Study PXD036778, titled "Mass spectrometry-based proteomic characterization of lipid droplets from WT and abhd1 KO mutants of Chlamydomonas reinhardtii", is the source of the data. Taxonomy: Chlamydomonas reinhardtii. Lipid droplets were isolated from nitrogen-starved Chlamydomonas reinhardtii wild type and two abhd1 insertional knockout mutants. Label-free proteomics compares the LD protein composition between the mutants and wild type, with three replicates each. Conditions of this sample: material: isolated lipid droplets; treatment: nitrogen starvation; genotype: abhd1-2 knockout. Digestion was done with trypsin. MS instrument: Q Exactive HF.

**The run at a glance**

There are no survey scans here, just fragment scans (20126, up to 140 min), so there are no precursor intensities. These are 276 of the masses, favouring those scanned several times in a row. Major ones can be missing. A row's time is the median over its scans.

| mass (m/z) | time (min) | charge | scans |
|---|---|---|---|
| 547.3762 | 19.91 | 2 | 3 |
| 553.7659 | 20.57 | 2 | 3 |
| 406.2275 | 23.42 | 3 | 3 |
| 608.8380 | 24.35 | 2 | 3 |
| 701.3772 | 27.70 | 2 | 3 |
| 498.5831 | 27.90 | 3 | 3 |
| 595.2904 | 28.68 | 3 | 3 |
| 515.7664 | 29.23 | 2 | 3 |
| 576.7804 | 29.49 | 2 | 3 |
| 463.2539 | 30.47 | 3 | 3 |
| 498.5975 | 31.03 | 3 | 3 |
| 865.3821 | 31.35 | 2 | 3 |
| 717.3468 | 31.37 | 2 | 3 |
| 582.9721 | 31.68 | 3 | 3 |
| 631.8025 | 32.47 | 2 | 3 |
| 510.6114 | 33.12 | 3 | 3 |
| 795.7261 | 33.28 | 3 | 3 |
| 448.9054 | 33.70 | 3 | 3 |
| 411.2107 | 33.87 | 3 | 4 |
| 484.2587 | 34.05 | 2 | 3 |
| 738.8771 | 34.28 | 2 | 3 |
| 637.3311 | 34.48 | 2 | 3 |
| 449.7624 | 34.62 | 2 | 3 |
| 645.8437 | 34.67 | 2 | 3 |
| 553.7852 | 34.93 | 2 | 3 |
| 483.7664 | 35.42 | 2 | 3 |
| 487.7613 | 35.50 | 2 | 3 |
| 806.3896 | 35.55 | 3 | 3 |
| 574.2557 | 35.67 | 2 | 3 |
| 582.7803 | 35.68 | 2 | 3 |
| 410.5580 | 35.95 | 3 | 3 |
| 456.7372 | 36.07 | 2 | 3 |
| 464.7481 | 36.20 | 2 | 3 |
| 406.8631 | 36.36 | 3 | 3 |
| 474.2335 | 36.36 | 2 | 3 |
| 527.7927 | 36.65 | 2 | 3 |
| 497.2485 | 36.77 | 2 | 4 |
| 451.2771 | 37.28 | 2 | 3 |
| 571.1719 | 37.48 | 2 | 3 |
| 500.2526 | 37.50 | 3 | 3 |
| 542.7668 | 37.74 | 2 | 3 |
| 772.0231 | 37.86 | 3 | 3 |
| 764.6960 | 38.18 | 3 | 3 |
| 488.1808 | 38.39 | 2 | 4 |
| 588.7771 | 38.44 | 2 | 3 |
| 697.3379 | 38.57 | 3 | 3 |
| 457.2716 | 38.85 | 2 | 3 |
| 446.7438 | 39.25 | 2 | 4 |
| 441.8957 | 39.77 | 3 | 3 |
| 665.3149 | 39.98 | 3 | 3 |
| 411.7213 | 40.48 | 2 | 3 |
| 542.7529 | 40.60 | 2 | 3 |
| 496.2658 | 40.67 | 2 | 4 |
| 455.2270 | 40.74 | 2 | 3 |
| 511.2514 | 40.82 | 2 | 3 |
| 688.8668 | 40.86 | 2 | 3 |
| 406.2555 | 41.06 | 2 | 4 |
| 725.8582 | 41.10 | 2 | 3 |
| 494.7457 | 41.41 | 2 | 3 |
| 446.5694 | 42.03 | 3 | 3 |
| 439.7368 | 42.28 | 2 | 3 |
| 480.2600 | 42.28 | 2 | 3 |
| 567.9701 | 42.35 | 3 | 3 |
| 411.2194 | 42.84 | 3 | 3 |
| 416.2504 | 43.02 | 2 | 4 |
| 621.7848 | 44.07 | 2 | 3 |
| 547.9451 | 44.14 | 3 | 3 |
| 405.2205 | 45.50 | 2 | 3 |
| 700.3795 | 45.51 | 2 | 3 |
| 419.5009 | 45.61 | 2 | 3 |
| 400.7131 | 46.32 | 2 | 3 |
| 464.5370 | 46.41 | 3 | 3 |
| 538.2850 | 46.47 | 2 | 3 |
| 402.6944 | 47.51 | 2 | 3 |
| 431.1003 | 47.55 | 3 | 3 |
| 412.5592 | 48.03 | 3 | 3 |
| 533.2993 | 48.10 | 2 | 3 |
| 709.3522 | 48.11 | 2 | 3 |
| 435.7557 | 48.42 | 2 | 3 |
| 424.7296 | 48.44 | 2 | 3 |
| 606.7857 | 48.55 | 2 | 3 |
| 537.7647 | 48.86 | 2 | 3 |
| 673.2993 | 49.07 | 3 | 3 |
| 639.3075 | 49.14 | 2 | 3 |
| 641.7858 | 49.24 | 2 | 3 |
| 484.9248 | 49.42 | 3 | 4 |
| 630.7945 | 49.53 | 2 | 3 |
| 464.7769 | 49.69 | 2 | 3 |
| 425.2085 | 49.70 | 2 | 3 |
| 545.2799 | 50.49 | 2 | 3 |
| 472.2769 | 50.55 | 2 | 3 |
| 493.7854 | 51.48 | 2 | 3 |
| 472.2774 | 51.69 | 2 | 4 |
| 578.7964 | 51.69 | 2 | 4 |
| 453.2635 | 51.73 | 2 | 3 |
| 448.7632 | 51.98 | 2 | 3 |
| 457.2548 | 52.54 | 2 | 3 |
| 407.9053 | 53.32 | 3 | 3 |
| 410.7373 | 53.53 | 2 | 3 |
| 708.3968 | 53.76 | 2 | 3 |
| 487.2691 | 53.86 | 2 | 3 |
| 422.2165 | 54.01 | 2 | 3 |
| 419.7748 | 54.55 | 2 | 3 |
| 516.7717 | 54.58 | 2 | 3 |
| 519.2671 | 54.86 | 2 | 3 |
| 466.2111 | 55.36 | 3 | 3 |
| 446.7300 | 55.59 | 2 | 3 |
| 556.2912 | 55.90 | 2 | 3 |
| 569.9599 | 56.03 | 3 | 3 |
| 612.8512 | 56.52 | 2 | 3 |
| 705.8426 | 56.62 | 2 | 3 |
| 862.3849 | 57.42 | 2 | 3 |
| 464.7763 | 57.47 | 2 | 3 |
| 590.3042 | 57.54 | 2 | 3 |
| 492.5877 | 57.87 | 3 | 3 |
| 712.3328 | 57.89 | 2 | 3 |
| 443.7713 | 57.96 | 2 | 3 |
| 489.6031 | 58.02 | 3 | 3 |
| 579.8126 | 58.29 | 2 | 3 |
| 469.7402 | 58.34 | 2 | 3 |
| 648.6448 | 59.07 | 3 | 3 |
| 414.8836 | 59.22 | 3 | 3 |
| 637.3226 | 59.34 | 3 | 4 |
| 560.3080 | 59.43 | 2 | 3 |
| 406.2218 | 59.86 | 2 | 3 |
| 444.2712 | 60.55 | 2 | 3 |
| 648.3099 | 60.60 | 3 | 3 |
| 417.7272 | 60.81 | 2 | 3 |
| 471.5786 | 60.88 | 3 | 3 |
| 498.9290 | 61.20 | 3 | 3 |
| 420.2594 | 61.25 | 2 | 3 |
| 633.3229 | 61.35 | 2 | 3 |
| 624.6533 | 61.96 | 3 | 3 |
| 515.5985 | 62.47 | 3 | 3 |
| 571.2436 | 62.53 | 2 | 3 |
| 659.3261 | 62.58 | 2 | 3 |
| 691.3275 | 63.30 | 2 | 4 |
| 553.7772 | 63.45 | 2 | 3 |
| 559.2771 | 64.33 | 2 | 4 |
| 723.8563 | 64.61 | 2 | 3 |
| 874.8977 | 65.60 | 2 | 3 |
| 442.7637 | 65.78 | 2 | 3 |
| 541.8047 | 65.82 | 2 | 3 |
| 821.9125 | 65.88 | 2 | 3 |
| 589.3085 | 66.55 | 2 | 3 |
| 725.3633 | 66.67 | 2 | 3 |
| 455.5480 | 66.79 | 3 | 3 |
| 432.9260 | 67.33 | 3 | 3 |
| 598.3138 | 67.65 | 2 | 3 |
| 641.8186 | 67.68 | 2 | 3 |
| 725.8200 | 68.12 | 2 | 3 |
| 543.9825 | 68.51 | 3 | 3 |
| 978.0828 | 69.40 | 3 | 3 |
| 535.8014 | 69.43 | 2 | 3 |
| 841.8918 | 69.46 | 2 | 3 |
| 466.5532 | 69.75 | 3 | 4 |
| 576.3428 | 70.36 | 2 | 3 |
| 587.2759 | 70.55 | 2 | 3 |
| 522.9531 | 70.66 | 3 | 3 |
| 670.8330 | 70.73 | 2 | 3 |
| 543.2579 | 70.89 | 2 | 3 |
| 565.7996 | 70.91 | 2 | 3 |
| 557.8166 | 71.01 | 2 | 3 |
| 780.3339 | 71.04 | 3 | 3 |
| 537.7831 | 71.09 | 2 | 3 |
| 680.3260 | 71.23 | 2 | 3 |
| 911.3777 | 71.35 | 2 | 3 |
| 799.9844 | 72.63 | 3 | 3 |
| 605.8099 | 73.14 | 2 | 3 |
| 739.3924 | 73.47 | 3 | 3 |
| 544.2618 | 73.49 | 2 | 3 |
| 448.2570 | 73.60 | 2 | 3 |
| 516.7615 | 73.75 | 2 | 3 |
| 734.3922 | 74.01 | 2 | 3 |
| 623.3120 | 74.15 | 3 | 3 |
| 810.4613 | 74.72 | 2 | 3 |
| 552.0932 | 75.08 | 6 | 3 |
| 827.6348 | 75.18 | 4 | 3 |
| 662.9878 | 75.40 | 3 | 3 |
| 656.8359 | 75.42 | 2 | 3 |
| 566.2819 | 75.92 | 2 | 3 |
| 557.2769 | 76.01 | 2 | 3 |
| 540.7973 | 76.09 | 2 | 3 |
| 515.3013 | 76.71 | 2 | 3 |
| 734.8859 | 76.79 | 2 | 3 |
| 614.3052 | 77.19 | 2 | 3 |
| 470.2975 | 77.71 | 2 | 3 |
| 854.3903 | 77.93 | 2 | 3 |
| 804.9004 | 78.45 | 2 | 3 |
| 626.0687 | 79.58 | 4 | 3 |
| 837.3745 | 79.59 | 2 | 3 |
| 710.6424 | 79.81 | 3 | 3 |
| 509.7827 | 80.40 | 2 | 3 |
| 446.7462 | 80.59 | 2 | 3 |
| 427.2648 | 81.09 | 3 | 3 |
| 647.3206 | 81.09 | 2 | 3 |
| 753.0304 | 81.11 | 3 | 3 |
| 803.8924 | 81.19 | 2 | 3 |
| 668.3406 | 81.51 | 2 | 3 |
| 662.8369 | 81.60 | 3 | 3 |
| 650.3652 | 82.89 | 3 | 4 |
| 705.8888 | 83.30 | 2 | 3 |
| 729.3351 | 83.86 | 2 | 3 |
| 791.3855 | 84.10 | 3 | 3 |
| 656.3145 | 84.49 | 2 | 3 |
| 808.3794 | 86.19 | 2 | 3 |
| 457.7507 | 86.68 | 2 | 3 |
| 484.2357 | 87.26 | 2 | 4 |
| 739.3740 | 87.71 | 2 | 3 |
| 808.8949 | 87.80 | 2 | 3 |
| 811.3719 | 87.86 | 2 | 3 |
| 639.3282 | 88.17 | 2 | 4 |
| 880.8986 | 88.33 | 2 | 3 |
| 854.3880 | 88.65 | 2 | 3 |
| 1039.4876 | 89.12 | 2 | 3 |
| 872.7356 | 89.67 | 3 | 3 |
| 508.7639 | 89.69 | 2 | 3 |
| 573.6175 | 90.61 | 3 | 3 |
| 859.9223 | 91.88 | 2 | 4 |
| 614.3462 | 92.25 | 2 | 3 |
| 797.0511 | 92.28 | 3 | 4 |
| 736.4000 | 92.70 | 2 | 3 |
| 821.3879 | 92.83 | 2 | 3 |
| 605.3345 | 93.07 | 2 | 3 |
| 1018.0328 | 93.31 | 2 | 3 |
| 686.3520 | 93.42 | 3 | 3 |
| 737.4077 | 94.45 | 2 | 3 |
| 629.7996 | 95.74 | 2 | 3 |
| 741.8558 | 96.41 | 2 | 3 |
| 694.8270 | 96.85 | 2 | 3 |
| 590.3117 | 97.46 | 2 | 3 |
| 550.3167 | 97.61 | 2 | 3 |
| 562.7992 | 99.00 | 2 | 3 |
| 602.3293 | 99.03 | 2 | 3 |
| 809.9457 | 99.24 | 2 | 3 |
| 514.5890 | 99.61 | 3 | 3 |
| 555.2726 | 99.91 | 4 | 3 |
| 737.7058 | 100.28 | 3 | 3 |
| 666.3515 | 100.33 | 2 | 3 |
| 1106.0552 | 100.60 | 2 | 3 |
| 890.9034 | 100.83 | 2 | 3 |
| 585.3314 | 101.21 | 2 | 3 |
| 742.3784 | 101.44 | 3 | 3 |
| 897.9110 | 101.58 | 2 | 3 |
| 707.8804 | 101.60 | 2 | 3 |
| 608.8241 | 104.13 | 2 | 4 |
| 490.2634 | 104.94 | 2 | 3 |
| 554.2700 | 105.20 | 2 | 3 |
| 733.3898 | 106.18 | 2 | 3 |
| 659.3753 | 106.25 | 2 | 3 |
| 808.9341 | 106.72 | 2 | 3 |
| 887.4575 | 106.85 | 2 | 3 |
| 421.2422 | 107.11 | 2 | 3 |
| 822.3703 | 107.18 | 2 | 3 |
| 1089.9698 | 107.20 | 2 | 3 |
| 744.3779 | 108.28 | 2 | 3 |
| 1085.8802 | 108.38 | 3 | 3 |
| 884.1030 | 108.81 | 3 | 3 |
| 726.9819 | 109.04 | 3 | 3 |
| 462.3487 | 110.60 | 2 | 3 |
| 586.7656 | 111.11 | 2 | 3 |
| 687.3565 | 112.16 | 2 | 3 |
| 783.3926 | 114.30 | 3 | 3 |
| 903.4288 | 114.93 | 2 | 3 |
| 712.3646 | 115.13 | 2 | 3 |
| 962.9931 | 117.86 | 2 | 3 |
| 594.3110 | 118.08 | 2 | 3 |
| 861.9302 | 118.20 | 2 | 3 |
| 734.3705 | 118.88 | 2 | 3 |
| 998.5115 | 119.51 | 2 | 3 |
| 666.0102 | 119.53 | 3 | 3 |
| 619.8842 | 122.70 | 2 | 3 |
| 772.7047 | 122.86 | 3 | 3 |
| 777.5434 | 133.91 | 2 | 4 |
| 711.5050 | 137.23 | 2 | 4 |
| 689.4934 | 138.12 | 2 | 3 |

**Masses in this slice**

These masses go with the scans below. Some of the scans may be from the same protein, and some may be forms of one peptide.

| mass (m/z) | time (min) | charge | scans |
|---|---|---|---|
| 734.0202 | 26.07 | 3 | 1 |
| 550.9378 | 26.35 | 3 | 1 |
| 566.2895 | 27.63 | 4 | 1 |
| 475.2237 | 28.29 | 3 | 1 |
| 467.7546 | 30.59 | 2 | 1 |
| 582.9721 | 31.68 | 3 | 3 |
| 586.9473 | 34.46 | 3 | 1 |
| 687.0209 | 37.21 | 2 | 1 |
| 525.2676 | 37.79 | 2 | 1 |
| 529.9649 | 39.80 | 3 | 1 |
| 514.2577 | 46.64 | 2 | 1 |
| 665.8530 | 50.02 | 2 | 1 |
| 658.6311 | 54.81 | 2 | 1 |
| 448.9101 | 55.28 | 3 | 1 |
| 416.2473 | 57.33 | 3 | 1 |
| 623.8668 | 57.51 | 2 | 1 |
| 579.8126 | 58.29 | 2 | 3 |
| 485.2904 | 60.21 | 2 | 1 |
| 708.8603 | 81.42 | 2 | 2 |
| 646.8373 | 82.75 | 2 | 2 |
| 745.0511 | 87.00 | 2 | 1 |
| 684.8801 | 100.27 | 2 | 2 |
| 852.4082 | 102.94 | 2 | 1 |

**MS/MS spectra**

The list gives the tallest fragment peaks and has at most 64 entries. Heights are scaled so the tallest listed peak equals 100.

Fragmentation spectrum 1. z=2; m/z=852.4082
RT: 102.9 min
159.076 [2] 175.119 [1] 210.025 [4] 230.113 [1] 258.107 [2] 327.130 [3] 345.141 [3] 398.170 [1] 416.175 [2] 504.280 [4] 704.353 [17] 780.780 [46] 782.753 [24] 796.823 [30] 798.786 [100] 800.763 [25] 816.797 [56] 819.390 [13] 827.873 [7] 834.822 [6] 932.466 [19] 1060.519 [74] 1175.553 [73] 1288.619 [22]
Possible identities:
1. SAADALDGALDAESLER, probability 0.99
Ions assigned: 1060.519 is y10, 1175.553 is y11, 1288.619 is y12, 932.466 is y8, 704.353 is y6, 819.390 is y7, 504.280 is y4, 345.141 is b4, 327.130 is b4-H2O, 416.175 is b5, 159.076 is b2, 258.107 is internal AAD, 175.119 is y1, 398.170 is b5-H2O, 230.113 is b3

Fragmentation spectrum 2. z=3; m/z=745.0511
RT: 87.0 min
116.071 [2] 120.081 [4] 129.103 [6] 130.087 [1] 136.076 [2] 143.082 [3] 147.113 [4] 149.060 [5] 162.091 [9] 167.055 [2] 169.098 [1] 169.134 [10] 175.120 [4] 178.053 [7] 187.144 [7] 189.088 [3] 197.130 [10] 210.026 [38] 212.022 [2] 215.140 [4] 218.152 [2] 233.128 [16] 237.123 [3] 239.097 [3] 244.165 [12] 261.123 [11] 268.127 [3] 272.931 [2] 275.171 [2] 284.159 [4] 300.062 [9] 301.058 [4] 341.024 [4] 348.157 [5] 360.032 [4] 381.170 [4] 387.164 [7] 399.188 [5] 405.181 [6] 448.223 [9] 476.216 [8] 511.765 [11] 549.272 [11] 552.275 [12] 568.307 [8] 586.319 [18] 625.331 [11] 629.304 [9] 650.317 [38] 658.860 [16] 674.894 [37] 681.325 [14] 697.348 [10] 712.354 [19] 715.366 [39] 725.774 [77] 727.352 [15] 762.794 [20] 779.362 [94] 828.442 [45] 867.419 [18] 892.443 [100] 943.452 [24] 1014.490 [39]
Possible identities:
1. STPVSDGKQGVATLLETTGM(ox)PK, probability 0.90
Ions assigned: 892.443 is y8, 779.362 is y7, 828.442 is y8-CH4SO, 715.366 is y7-CH4SO, 650.317 is y6, 586.319 is y6-CH4SO, 244.165 is y2, 549.272 is y5, 448.223 is y4, 129.103 is y1-H2O, 399.188 is internal PVSD, 284.159 is internal PVS, 147.113 is y1, 268.127 is b3-H2O, 189.088 is b2, 130.087 is y1-NH3

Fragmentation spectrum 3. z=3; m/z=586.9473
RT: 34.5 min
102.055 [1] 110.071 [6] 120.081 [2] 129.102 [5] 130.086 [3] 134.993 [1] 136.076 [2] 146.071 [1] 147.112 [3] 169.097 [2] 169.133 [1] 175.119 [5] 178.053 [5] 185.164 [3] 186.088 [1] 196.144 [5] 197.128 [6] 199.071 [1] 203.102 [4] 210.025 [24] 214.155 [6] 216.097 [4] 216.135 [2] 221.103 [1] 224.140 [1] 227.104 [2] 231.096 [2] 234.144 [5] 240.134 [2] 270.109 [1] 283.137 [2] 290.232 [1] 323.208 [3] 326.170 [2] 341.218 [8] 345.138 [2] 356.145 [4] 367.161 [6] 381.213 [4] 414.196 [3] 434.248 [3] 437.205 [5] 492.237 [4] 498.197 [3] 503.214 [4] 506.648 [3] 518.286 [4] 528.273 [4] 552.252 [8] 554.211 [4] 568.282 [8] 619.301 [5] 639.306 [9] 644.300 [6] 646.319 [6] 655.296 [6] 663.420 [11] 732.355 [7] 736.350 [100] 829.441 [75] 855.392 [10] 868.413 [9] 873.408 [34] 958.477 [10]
Possible identities:
1. QLTENATQHPEEFSK, probability 0.99
Ions assigned: 736.350 is y6, 873.408 is y7, 855.392 is y7-H2O, 868.413 is b8-H2O, 214.155 is a2, 644.300 is y11(2+), 110.071 is imm(H), 129.102 is y1-H2O, 234.144 is y2, 437.205 is y7(2+), 203.102 is internal TE-CO, 503.214 is internal PEEF, 356.145 is internal PEE, 381.213 is y3, 147.112 is y1, 130.086 is y1-NH3, 326.170 is b3-NH3, 231.096 is internal TE, 120.081 is imm(F), 345.138 is internal TEN, 216.135 is y2-H2O, 227.104 is internal PE, 186.088 is internal NA, 224.140 is b2-H2O, 102.055 is imm(E)

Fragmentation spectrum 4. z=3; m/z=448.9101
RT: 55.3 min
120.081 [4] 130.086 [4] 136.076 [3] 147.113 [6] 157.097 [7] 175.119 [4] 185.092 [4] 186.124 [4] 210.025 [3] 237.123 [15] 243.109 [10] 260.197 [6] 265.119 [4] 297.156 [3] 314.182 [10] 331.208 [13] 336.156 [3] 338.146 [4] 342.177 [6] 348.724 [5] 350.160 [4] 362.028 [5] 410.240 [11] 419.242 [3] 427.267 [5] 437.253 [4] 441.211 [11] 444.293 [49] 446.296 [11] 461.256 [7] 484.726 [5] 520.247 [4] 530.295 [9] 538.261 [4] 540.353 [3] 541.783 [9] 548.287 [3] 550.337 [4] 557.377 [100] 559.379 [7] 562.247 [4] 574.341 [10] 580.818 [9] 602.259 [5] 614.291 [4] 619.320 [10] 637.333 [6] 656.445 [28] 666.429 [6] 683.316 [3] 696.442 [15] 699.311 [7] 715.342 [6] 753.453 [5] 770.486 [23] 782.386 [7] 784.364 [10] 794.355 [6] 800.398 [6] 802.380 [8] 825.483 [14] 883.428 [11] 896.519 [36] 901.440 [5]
Possible identities:
1. SPTYAEHLSVIK, probability 0.99
Ions assigned: 896.519 is y8, 696.442 is y6, 825.483 is y7, 446.296 is y4, 441.211 is b8-H2O(2+), 580.818 is y10(2+), 530.295 is y9(2+), 699.311 is internal PTYAEH, 559.379 is y5, 157.097 is a2, 260.197 is y2, 147.113 is y1, 348.724 is y6(2+), 484.726 is b9-H2O(2+), 130.086 is y1-NH3, 562.247 is internal PTYAE, 338.146 is internal AEH, 185.092 is b2, 437.253 is internal HLSV, 336.156 is internal TYA, 136.076 is imm(Y)
Likely co-fragmented peptide: GANVILGVR (2+), giving 175.119 is y1, 243.109 is b3, 331.208 is y3, 342.177 is b4, 444.293 is y4, 557.377 is y5, 656.445 is y6, 770.486 is y7

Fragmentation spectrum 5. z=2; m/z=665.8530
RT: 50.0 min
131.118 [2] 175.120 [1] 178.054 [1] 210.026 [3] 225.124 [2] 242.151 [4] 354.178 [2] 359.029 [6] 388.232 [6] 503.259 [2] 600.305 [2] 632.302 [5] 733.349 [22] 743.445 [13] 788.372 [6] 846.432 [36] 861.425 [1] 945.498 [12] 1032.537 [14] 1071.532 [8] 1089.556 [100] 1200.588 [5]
Possible identities:
1. LQGSVLTEDNVR, probability 0.99
Ions assigned: 1089.556 is y10, 846.432 is y7, 733.349 is y6, 1032.537 is y9, 945.498 is y8, 388.232 is y3, 1200.588 is y11-NH3, 632.302 is y5, 242.151 is b2, 503.259 is y4, 225.124 is b2-NH3, 600.305 is y11-H2O(2+), 175.120 is y1

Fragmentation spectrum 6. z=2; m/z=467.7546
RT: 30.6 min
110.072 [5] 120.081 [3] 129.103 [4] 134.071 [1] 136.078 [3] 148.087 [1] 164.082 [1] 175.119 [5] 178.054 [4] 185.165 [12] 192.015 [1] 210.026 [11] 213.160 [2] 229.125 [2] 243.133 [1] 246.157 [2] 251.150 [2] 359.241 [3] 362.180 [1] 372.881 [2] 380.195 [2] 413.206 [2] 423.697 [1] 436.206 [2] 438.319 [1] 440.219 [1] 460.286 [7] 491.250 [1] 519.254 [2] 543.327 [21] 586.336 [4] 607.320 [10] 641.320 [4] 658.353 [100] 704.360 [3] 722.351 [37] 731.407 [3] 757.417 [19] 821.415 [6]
Possible identities:
1. LVDM(ox)TIAR, probability 0.99
Ions assigned: 658.353 is y6-CH4SO, 722.351 is y6, 543.327 is y5-CH4SO, 757.417 is y7-CH4SO, 185.165 is a2, 607.320 is y5, 460.286 is y4, 821.415 is y7, 175.119 is y1, 359.241 is y3, 246.157 is y2, 213.160 is b2

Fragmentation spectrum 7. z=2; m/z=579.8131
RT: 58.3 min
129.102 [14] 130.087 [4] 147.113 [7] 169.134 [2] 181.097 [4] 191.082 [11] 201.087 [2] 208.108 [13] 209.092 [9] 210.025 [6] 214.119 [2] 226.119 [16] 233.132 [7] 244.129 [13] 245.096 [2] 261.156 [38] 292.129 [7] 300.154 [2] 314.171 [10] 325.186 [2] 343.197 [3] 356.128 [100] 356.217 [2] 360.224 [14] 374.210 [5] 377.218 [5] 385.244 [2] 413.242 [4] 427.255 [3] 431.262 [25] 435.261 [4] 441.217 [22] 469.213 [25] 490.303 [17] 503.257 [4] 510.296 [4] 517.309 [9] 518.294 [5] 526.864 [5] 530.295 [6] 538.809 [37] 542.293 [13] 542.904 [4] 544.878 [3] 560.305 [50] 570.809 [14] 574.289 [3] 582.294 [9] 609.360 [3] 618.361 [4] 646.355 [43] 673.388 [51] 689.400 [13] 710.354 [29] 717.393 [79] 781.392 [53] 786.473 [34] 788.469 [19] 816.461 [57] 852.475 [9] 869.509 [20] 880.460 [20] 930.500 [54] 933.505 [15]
Possible identities:
1. QPM(ox)LLEAVNK, probability 0.99
Ions assigned: 356.128 is b3-NH3, 781.392 is b7-H2O, 673.388 is y6, 560.305 is y5, 261.156 is y2, 786.473 is y7, 710.354 is b6-H2O, 431.262 is y4, 469.213 is b4-NH3, 869.509 is y8-CH4SO, 880.460 is b8-H2O, 226.119 is b2, 933.505 is y8, 570.809 is prec-H2O(2+), 129.102 is y1-H2O, 360.224 is y3, 542.293 is y5-H2O, 244.129 is y2-NH3, 208.108 is b2-H2O, 314.171 is internal LEA, 582.294 is b5-NH3, 209.092 is b2-NH3, 147.113 is y1, 374.210 is internal M(ox)LL, 413.242 is internal LEAV, 503.257 is internal M(ox)LLE, 130.087 is y1-NH3, 427.255 is internal LLEA, 343.197 is y3-NH3, 300.154 is internal EAV, 201.087 is internal EA, 245.096 is internal PM(ox), 356.217 is internal LLE, 214.119 is internal VN

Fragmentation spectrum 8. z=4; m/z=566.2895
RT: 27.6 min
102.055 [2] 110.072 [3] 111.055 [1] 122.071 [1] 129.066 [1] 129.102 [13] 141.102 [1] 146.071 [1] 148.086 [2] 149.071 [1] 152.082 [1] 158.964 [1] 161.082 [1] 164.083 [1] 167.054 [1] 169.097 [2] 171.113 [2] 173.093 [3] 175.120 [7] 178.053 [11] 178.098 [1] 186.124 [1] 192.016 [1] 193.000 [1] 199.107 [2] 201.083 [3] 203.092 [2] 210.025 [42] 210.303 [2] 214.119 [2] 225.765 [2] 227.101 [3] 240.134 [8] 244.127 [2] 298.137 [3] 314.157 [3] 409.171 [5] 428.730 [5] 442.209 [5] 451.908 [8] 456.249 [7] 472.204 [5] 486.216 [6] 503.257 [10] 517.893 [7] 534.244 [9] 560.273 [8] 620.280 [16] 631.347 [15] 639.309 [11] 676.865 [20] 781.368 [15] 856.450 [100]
Possible identities:
1. QEPAAAAAAEPEAAKPPKGSGKAD, probability 0.60
2. another sequence or form, probability 0.40
Ions assigned: 856.450 is y9, 676.865 is y14(2+), 781.368 is b9, 639.309 is b7, 534.244 is y6, 240.134 is internal PAA, 428.730 is y9(2+), 409.171 is b4-NH3, 227.101 is internal EP, 298.137 is internal EPA, 102.055 is imm(E), 199.107 is internal EP-CO, 169.097 is internal PA, 214.119 is internal AAA, 186.124 is internal KG, 141.102 is internal PA-CO

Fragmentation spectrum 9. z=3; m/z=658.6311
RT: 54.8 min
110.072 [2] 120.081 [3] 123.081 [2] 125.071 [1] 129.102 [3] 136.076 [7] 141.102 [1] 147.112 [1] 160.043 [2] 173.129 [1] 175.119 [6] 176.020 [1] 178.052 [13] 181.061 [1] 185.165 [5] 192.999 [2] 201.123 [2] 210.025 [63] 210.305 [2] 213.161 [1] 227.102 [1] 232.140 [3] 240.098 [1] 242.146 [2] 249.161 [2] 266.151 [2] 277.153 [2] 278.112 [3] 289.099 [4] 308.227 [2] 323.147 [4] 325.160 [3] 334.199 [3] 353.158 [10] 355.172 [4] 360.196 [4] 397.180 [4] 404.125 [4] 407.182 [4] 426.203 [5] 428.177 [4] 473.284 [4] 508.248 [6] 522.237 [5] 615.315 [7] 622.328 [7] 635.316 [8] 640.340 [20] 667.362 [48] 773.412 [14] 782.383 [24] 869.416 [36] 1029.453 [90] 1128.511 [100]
Possible identities:
1. C(cam)QDESLIVC(cam)SN(deam)GHIQGR, probability 0.99
Ions assigned: 1128.511 is y10, 1029.453 is y9, 667.362 is y6, 869.416 is y8, 782.383 is y7, 175.119 is y1, 426.203 is y8-H2O(2+), 185.165 is internal IV-CO, 473.284 is y4, 404.125 is b3, 289.099 is b2, 360.196 is y3, 232.140 is y2, 201.123 is internal SL, 110.072 is imm(H), 213.161 is internal IV, 173.129 is internal SL-CO

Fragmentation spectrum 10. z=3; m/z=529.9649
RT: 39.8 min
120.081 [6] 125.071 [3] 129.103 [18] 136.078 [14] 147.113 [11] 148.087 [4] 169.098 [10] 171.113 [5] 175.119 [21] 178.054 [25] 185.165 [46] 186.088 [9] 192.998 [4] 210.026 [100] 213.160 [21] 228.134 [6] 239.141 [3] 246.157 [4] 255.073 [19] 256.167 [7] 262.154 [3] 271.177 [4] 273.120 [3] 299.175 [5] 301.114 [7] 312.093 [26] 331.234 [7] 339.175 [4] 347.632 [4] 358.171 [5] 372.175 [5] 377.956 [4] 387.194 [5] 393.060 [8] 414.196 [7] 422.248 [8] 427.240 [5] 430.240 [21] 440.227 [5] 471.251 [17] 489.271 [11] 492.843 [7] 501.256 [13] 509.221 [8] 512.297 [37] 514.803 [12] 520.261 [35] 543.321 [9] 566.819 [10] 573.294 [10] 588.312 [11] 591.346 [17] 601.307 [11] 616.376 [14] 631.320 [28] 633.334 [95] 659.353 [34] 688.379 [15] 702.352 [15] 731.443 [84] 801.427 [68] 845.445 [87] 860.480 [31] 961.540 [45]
Possible identities:
1. VLIGGADTESGQKAIK as its M+1 isotope, probability 0.90
Ions assigned: 731.443 is y7, 185.165 is a2, 961.540 is y9, 860.480 is y8, 631.320 is y13(2+), 213.160 is b2, 129.103 is y1-H2O, 147.113 is y1, 186.088 is internal GGA, 331.234 is y3, 301.114 is internal GGAD, 228.134 is internal IGG, 273.120 is internal SGQ

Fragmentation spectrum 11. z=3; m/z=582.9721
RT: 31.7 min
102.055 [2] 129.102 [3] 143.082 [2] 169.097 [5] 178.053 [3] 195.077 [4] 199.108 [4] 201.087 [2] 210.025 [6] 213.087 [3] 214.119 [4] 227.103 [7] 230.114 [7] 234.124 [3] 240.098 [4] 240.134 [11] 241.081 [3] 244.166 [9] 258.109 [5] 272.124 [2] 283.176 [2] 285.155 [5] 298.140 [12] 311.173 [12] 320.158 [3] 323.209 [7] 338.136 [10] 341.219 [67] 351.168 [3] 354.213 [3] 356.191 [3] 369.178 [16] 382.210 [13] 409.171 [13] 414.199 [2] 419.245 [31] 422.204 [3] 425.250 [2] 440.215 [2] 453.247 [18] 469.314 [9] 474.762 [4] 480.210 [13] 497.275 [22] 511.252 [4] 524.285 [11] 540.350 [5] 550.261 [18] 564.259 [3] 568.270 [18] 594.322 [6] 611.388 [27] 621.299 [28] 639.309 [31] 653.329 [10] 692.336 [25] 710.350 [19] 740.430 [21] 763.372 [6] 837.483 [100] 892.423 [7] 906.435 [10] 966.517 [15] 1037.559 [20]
Possible identities:
1. QEPAAAAAAEPEAAKPPK, probability 0.99
Ions assigned: 837.483 is y8, 341.219 is y3, 419.245 is y8(2+), 639.309 is b7, 621.299 is b7-H2O, 611.388 is y6, 692.336 is b8-H2O, 497.275 is y16(3+), 740.430 is y7, 1037.559 is y10, 710.350 is b8, 453.247 is internal PAAAAA, 550.261 is b6-H2O, 568.270 is b6, 369.178 is internal EPAA, 966.517 is y9, 382.210 is internal PAAAA, 409.171 is b4-NH3, 480.210 is b5-NH3, 311.173 is internal PAAA, 298.140 is internal EPA, 240.134 is internal PAA, 338.136 is b3-NH3, 244.166 is y2, 469.314 is y4, 323.209 is y3-H2O, 230.114 is a2, 227.103 is internal EP, 892.423 is b10-H2O, 763.372 is b9-H2O, 594.322 is internal PEAAKP, 169.097 is internal PA, 540.350 is y5, 285.155 is internal AAAA, 258.109 is b2, 199.108 is internal EP-CO, 474.762 is y9-H2O(2+), 240.098 is b2-H2O, 214.119 is internal AAA, 129.102 is y1-H2O, 241.081 is b2-NH3, 201.087 is internal AE, 102.055 is imm(E), 143.082 is internal AA, 272.124 is internal AAE

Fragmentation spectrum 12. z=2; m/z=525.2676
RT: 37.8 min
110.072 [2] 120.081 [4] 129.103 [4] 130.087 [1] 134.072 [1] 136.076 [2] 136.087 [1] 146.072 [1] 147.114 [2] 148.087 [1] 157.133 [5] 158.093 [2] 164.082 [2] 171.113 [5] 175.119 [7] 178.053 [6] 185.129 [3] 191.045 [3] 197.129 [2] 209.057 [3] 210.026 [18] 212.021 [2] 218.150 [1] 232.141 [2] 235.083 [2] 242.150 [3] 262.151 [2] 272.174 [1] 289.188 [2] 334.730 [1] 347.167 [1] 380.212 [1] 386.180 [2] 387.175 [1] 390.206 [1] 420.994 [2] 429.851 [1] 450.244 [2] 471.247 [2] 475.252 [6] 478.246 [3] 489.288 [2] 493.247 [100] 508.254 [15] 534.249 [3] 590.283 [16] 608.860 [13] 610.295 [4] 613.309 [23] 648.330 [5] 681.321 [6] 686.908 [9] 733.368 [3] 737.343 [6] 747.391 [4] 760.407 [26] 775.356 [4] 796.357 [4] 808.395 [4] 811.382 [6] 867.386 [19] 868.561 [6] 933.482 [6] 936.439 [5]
Possible identities:
1. LGAAFN(deam)GEAAK, probability 0.90
Ions assigned: 590.283 is y6, 475.252 is y5, 737.343 is y7, 936.439 is y10, 171.113 is b2, 129.103 is y1-H2O, 808.395 is y8, 120.081 is imm(F), 242.150 is b3, 147.114 is y1, 289.188 is y3, 130.087 is y1-NH3, 218.150 is y2

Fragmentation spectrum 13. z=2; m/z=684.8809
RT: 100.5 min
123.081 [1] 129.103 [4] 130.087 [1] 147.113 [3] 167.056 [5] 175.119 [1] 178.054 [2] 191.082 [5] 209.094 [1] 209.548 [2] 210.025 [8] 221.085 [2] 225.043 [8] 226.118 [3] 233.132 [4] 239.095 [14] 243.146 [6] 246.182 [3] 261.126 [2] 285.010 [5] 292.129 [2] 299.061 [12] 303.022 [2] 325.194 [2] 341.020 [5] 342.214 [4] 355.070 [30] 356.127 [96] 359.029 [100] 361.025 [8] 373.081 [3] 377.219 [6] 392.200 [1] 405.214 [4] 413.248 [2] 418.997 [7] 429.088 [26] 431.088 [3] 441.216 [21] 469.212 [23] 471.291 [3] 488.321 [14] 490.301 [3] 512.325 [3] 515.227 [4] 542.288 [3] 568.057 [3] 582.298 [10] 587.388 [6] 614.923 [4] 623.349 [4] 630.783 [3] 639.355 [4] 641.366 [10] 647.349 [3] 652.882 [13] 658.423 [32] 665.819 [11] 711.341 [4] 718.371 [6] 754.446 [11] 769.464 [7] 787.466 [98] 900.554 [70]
Possible identities:
1. (pyro)-QPM(ox)LLEAVNKVK, probability 0.99
Ions assigned: 787.466 is y7, 356.127 is b3, 900.554 is y8, 658.423 is y6, 469.212 is b4, 441.216 is a4, 488.321 is y4, 652.882 is prec-CH4SO(2+), 582.298 is b5, 769.464 is y7-H2O, 243.146 is internal NK, 587.388 is y5, 191.082 is b2-H2O, 233.132 is internal M(ox)L-CO, 405.214 is b4-CH4SO, 711.341 is b6, 342.214 is internal VNK, 129.103 is y1-H2O, 147.113 is y1, 246.182 is y2, 471.291 is y4-NH3, 413.248 is internal AVNK, 292.129 is b3-CH4SO, 261.126 is internal M(ox)L, 130.087 is y1-NH3, 209.094 is b2

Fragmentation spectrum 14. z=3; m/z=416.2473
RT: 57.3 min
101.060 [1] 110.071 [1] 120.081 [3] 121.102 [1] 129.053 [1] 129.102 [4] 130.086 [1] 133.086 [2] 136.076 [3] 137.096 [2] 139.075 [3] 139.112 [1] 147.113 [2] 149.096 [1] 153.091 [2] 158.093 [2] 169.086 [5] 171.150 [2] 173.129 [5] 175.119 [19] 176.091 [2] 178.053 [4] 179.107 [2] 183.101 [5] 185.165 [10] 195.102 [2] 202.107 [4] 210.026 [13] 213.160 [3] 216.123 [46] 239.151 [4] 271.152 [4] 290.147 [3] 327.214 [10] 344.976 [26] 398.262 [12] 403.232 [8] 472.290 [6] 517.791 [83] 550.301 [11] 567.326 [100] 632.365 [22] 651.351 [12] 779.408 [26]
Possible identities:
1. IVVRQTFLDR, probability 0.99
Ions assigned: 567.326 is y9(2+), 517.791 is y8(2+), 779.408 is y6, 175.119 is y1, 651.351 is y5, 550.301 is y4, 185.165 is a2, 403.232 is y3, 120.081 is imm(F), 290.147 is y2, 213.160 is b2, 158.093 is y1-NH3

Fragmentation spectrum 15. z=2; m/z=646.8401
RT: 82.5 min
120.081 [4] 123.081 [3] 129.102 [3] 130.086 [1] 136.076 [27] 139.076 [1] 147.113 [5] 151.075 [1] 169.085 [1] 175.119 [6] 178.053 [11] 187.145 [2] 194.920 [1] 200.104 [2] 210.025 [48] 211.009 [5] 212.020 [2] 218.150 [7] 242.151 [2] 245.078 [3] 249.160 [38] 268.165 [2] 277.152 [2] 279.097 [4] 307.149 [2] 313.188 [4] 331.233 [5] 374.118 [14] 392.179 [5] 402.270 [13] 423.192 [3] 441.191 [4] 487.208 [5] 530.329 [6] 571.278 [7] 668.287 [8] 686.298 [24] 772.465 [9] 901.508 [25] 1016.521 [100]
Possible identities:
1. LYDEELQAIAK, probability 0.99
Ions assigned: 1016.521 is y9, 249.160 is a2, 136.076 is imm(Y), 901.508 is y8, 374.118 is internal DEE, 402.270 is y4, 772.465 is y7, 218.150 is y2, 530.329 is y5, 147.113 is y1, 392.179 is b3, 331.233 is y3, 279.097 is internal YD, 313.188 is internal LQA, 245.078 is internal DE, 129.102 is y1-H2O, 277.152 is b2, 242.151 is internal LQ, 200.104 is internal QA, 130.086 is y1-NH3

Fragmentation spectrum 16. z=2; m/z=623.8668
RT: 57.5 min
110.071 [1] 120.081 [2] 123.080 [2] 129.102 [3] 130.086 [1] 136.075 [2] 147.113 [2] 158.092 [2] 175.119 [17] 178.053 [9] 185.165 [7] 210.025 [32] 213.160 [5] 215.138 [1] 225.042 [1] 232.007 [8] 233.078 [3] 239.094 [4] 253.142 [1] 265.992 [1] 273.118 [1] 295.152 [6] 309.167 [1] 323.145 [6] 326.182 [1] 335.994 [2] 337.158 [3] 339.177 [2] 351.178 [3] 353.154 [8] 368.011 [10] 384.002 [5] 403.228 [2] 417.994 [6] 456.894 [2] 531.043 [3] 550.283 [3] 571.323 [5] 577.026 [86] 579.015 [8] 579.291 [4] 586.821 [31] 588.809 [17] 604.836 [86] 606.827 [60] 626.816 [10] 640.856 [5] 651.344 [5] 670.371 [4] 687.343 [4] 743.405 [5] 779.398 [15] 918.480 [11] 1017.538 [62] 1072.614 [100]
The same neutral mass as scan 14, in a different charge state and at about the same time. The peaks in common include that scan's b2, y1, y3, y5 and y6.
Possible identities:
1. IVVRQTFLDR, probability 0.98
Ions assigned: 1072.614 is b9, 1017.538 is y8-NH3, 175.119 is y1, 779.398 is y6, 918.480 is y7-NH3, 185.165 is a2, 213.160 is b2, 651.344 is y5, 120.081 is imm(F), 403.228 is y3, 158.092 is y1-NH3, 326.182 is y5(2+), 273.118 is y2-NH3

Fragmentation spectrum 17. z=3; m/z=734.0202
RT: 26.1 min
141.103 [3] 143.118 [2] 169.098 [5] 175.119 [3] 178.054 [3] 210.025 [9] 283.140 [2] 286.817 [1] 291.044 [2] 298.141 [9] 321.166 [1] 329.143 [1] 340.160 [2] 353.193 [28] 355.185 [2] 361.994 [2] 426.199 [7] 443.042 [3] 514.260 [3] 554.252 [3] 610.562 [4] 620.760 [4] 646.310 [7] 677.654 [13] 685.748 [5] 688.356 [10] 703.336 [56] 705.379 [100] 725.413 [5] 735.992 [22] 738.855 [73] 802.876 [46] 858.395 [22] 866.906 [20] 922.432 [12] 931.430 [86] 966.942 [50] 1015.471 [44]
Possible identities:
1. VAPAEQQAGGSGAGAGADPNYRR, probability 0.90
Ions assigned: 705.379 is y5, 931.430 is y19(2+), 738.855 is y16(2+), 703.336 is y15(2+), 966.942 is y20(2+), 802.876 is y17(2+), 1015.471 is y21(2+), 353.193 is y5(2+), 858.395 is y18-NH3(2+), 866.906 is y18(2+), 922.432 is y19-H2O(2+), 688.356 is y5-NH3, 298.141 is internal PAE, 426.199 is internal PAEQ, 646.310 is y13(2+), 169.098 is internal AP, 554.252 is internal PAEQQ, 175.119 is y1, 141.103 is internal AP-CO, 143.118 is a2, 329.143 is internal AEQ

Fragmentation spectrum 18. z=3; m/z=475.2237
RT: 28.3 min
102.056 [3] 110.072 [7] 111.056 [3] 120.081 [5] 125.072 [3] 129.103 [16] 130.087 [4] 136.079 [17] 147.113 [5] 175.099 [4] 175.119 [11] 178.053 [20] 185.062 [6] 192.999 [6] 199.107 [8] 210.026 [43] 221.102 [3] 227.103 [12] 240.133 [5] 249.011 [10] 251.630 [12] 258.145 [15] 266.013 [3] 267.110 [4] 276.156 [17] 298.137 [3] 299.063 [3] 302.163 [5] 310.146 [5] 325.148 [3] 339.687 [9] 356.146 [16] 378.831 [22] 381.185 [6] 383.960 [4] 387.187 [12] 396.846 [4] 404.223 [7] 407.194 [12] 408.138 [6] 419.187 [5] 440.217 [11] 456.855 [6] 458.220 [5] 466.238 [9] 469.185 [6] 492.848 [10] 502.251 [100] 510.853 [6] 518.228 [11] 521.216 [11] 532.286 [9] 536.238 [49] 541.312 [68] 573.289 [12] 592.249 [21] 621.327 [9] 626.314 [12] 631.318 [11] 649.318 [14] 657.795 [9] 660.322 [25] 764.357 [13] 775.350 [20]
Possible identities:
1. KYDEIDSAPEEK, probability 0.99
Ions assigned: 502.251 is y4, 536.238 is b4, 660.322 is y6, 775.350 is y7, 276.156 is y2, 356.146 is internal PEE, 129.103 is y1-H2O, 258.145 is y2-H2O, 649.318 is b5, 407.194 is b3, 227.103 is internal PE, 251.630 is y4(2+), 573.289 is y5, 387.187 is y3-H2O, 518.228 is b4-H2O, 621.327 is a5, 199.107 is internal PE-CO, 408.138 is internal YDE, 147.113 is y1, 130.087 is y1-NH3, 102.056 is imm(E)

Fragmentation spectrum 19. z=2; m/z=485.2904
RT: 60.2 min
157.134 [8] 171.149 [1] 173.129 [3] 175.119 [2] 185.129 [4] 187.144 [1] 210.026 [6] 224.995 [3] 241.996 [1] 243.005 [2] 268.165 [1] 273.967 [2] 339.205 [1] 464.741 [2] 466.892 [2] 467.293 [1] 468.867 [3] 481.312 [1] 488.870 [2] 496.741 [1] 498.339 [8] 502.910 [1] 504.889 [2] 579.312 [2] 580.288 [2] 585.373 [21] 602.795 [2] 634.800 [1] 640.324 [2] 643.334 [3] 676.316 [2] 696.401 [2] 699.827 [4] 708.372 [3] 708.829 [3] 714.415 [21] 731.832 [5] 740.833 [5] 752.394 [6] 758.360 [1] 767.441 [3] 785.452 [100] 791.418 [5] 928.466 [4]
Possible identities:
1. AIAESPLLR, probability 0.99
Ions assigned: 785.452 is y7, 585.373 is y5, 714.415 is y6, 498.339 is y4, 157.134 is a2, 185.129 is b2, 767.441 is y7-H2O, 696.401 is y6-H2O, 175.119 is y1, 481.312 is y4-NH3

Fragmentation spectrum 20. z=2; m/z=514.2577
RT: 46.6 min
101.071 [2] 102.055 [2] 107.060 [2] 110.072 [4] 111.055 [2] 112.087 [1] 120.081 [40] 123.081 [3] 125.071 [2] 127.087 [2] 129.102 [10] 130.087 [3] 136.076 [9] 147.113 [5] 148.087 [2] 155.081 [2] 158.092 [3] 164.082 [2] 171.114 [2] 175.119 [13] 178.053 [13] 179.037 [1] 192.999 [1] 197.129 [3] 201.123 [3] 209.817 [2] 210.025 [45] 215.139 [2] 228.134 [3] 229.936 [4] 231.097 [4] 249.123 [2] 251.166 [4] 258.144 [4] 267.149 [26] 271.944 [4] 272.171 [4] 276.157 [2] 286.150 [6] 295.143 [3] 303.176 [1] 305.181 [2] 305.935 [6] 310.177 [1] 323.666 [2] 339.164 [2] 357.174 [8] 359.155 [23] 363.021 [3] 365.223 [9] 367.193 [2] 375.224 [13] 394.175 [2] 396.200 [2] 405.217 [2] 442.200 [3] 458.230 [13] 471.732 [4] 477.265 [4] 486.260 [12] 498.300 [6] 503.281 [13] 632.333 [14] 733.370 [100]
Possible identities:
1. FFTEQVEK, probability 0.99
Ions assigned: 733.370 is y6, 120.081 is imm(F), 267.149 is a2, 359.155 is internal TEQ, 632.333 is y5, 503.281 is y4, 375.224 is y3, 486.260 is y4-NH3, 129.102 is y1-H2O, 147.113 is y1, 258.144 is y2-H2O, 231.097 is internal TE, 130.087 is y1-NH3, 228.134 is internal QV, 295.143 is b2, 101.071 is imm(Q), 367.193 is y6(2+), 276.157 is y2, 249.123 is internal FT, 102.055 is imm(E)

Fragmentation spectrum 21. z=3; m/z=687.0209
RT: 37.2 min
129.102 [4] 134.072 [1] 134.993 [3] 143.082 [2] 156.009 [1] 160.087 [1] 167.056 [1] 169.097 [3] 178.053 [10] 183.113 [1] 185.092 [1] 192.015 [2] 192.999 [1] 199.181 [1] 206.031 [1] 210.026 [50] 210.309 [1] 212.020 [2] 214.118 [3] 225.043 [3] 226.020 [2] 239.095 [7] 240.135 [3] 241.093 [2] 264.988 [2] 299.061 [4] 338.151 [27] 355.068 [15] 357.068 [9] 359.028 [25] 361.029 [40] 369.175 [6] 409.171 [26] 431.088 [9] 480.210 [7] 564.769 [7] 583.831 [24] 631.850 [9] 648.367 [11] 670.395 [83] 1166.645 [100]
Possible identities:
1. (pyro)-QEPAAAAAAEPEAAKPPKGSGK, probability 0.60
2. another sequence or form, probability 0.40
Ions assigned: 1166.645 is y12, 670.395 is y7, 409.171 is b4, 583.831 is y12(2+), 480.210 is b5, 369.175 is internal EPAA, 129.102 is y1-H2O, 214.118 is internal AAA, 240.135 is internal PAA, 169.097 is internal PA, 143.082 is internal AA

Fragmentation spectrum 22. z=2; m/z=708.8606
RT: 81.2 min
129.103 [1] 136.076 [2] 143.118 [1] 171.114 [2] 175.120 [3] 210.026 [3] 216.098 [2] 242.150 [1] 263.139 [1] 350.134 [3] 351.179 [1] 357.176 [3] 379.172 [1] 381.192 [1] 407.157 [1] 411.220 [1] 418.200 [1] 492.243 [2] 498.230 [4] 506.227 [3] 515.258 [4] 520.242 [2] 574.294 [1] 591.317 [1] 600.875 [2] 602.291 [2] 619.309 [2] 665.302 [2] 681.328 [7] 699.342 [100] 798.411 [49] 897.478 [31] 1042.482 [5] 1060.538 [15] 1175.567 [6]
Possible identities:
1. GLADYVVPSPGADR, probability 0.99
Ions assigned: 699.342 is y7, 798.411 is y8, 897.478 is y9, 1060.538 is y10, 681.328 is y7-H2O, 1175.567 is y11, 515.258 is y5, 498.230 is y5-NH3, 350.134 is internal ADY, 175.120 is y1, 357.176 is b4, 619.309 is b6, 492.243 is a5, 602.291 is y6, 520.242 is b5, 171.114 is b2, 136.076 is imm(Y), 591.317 is a6, 143.118 is a2, 263.139 is internal YV, 418.200 is y4, 242.150 is b3

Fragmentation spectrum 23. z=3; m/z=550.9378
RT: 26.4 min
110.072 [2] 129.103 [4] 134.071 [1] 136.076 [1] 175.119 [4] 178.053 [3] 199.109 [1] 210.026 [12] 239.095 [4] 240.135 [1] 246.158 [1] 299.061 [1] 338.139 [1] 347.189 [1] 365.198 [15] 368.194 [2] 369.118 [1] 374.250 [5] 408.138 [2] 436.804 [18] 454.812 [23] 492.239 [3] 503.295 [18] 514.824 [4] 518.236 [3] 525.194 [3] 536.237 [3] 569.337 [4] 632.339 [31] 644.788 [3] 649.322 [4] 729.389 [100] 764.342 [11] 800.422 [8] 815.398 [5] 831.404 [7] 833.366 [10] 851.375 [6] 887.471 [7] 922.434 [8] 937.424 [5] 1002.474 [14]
Against scan 18, the neutral mass is about 227.14 Da heavier. Recurring here: scan 18's b4 and b5. Moved by the same mass, divided by the ion's charge: scan 18's y1 to 374.250 (y3 here), y2 to 503.295 (y4 here), y4 to 729.389 (y6 here), y4(2+) to 365.198 (y6(2+) here), y5 to 800.422 (y7 here).
Possible identities:
1. KYDEIDSAPEEKAR, probability 0.99
Ions assigned: 729.389 is y6, 632.339 is y5, 503.295 is y4, 365.198 is y6(2+), 1002.474 is y9, 764.342 is b6, 833.366 is b7-H2O, 800.422 is y7, 887.471 is y8, 851.375 is b7, 374.250 is y3, 649.322 is b5, 175.119 is y1, 536.237 is b4, 408.138 is internal YDE, 136.076 is imm(Y), 246.158 is y2

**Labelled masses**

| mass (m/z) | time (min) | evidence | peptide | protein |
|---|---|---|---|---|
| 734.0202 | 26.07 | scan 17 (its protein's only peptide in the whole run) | VAPAEQQAGGSGAGAGADPNYRR | Isocitrate lyase (A0A2K3DVM0) (rests on one peptide) |
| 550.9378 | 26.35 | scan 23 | KYDEIDSAPEEKAR | tufA |
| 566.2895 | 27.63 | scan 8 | QEPAAAAAAEPEAAKPPKGSGKAD (uncertain) | VOC domain-containing protein (A0A2K3DJD6), if the peptide is right |
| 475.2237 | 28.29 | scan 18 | KYDEIDSAPEEK | tufA |
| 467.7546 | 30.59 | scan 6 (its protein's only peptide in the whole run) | LVDM(ox)TIAR | Uncharacterized protein (A8J0N1) (rests on one peptide) |
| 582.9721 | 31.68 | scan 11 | QEPAAAAAAEPEAAKPPK | VOC domain-containing protein (A0A2K3DJD6) |
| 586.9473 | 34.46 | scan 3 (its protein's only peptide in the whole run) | QLTENATQHPEEFSK | Uncharacterized protein (A8IT49) (rests on one peptide) |
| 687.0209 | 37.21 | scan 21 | (pyro)-QEPAAAAAAEPEAAKPPKGSGK (uncertain) | VOC domain-containing protein (A0A2K3DJD6), if the peptide is right |
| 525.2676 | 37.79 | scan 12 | LGAAFN(deam)GEAAK | NAR1.5 (Q6IYG3) |
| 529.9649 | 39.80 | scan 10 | VLIGGADTESGQKAIK as its M+1 isotope | UDP-glucose 6-dehydrogenase (A8J914) |
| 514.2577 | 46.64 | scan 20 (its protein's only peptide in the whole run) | FFTEQVEK | V-type proton ATPase subunit a (A8J1K0) (rests on one peptide) |
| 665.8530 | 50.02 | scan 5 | LQGSVLTEDNVR | Mce/MlaD domain-containing protein (A0A2K3CSB1) |
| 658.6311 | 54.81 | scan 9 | C(cam)QDESLIVC(cam)SN(deam)GHIQGR | Mce/MlaD domain-containing protein (A0A2K3CSB1) |
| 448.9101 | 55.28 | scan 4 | SPTYAEHLSVIK | Peroxisomal biogenesis factor 11 (A0A2K3DMT5) |
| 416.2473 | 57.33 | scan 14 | IVVRQTFLDR | DUF1214 domain-containing protein (A0A2K3E602) |
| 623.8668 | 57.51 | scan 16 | IVVRQTFLDR | DUF1214 domain-containing protein (A0A2K3E602) |
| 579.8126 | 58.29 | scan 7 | QPM(ox)LLEAVNK | Peroxisomal biogenesis factor 11 (A0A2K3DMT5) |
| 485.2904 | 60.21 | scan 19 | AIAESPLLR | Dynamin N-terminal domain-containing protein (A8JGY8) |
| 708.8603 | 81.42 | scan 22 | GLADYVVPSPGADR | DUF1214 domain-containing protein (A0A2K3E602) |
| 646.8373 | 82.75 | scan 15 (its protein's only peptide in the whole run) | LYDEELQAIAK | PETH (rests on one peptide) |
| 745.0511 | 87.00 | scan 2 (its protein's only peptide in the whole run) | STPVSDGKQGVATLLETTGM(ox)PK | Uncharacterized protein (A8ICT4) (rests on one peptide) |
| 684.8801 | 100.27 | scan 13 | (pyro)-QPM(ox)LLEAVNKVK | Peroxisomal biogenesis factor 11 (A0A2K3DMT5) |
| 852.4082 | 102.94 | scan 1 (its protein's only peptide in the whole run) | SAADALDGALDAESLER | Transmembrane 9 superfamily member (A8JAK4) (rests on one peptide) |

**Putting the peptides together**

- Scans 4, 7 and 13: 3 peptides of Peroxisomal biogenesis factor 11 (CHLRE_06g263300v5, A0A2K3DMT5). These scans cover residues 2-13 and 80-91 of its 234 residues.
- Scans 5 and 9: 2 peptides of Mce/MlaD domain-containing protein (CHLRE_16g694400v5, A0A2K3CSB1). These scans cover residues 164-180 and 268-279 of its 328 residues.
- Scans 14, 16 and 22: 2 peptides of DUF1214 domain-containing protein (CHLRE_01g018450v5, A0A2K3E602). These scans cover residues 32-45 and 189-198 of its 443 residues.
- Scans 18 and 23: 2 peptides of Elongation factor Tu, chloroplastic (tufA, P17746). These scans cover residues 46-59 of its 418 residues.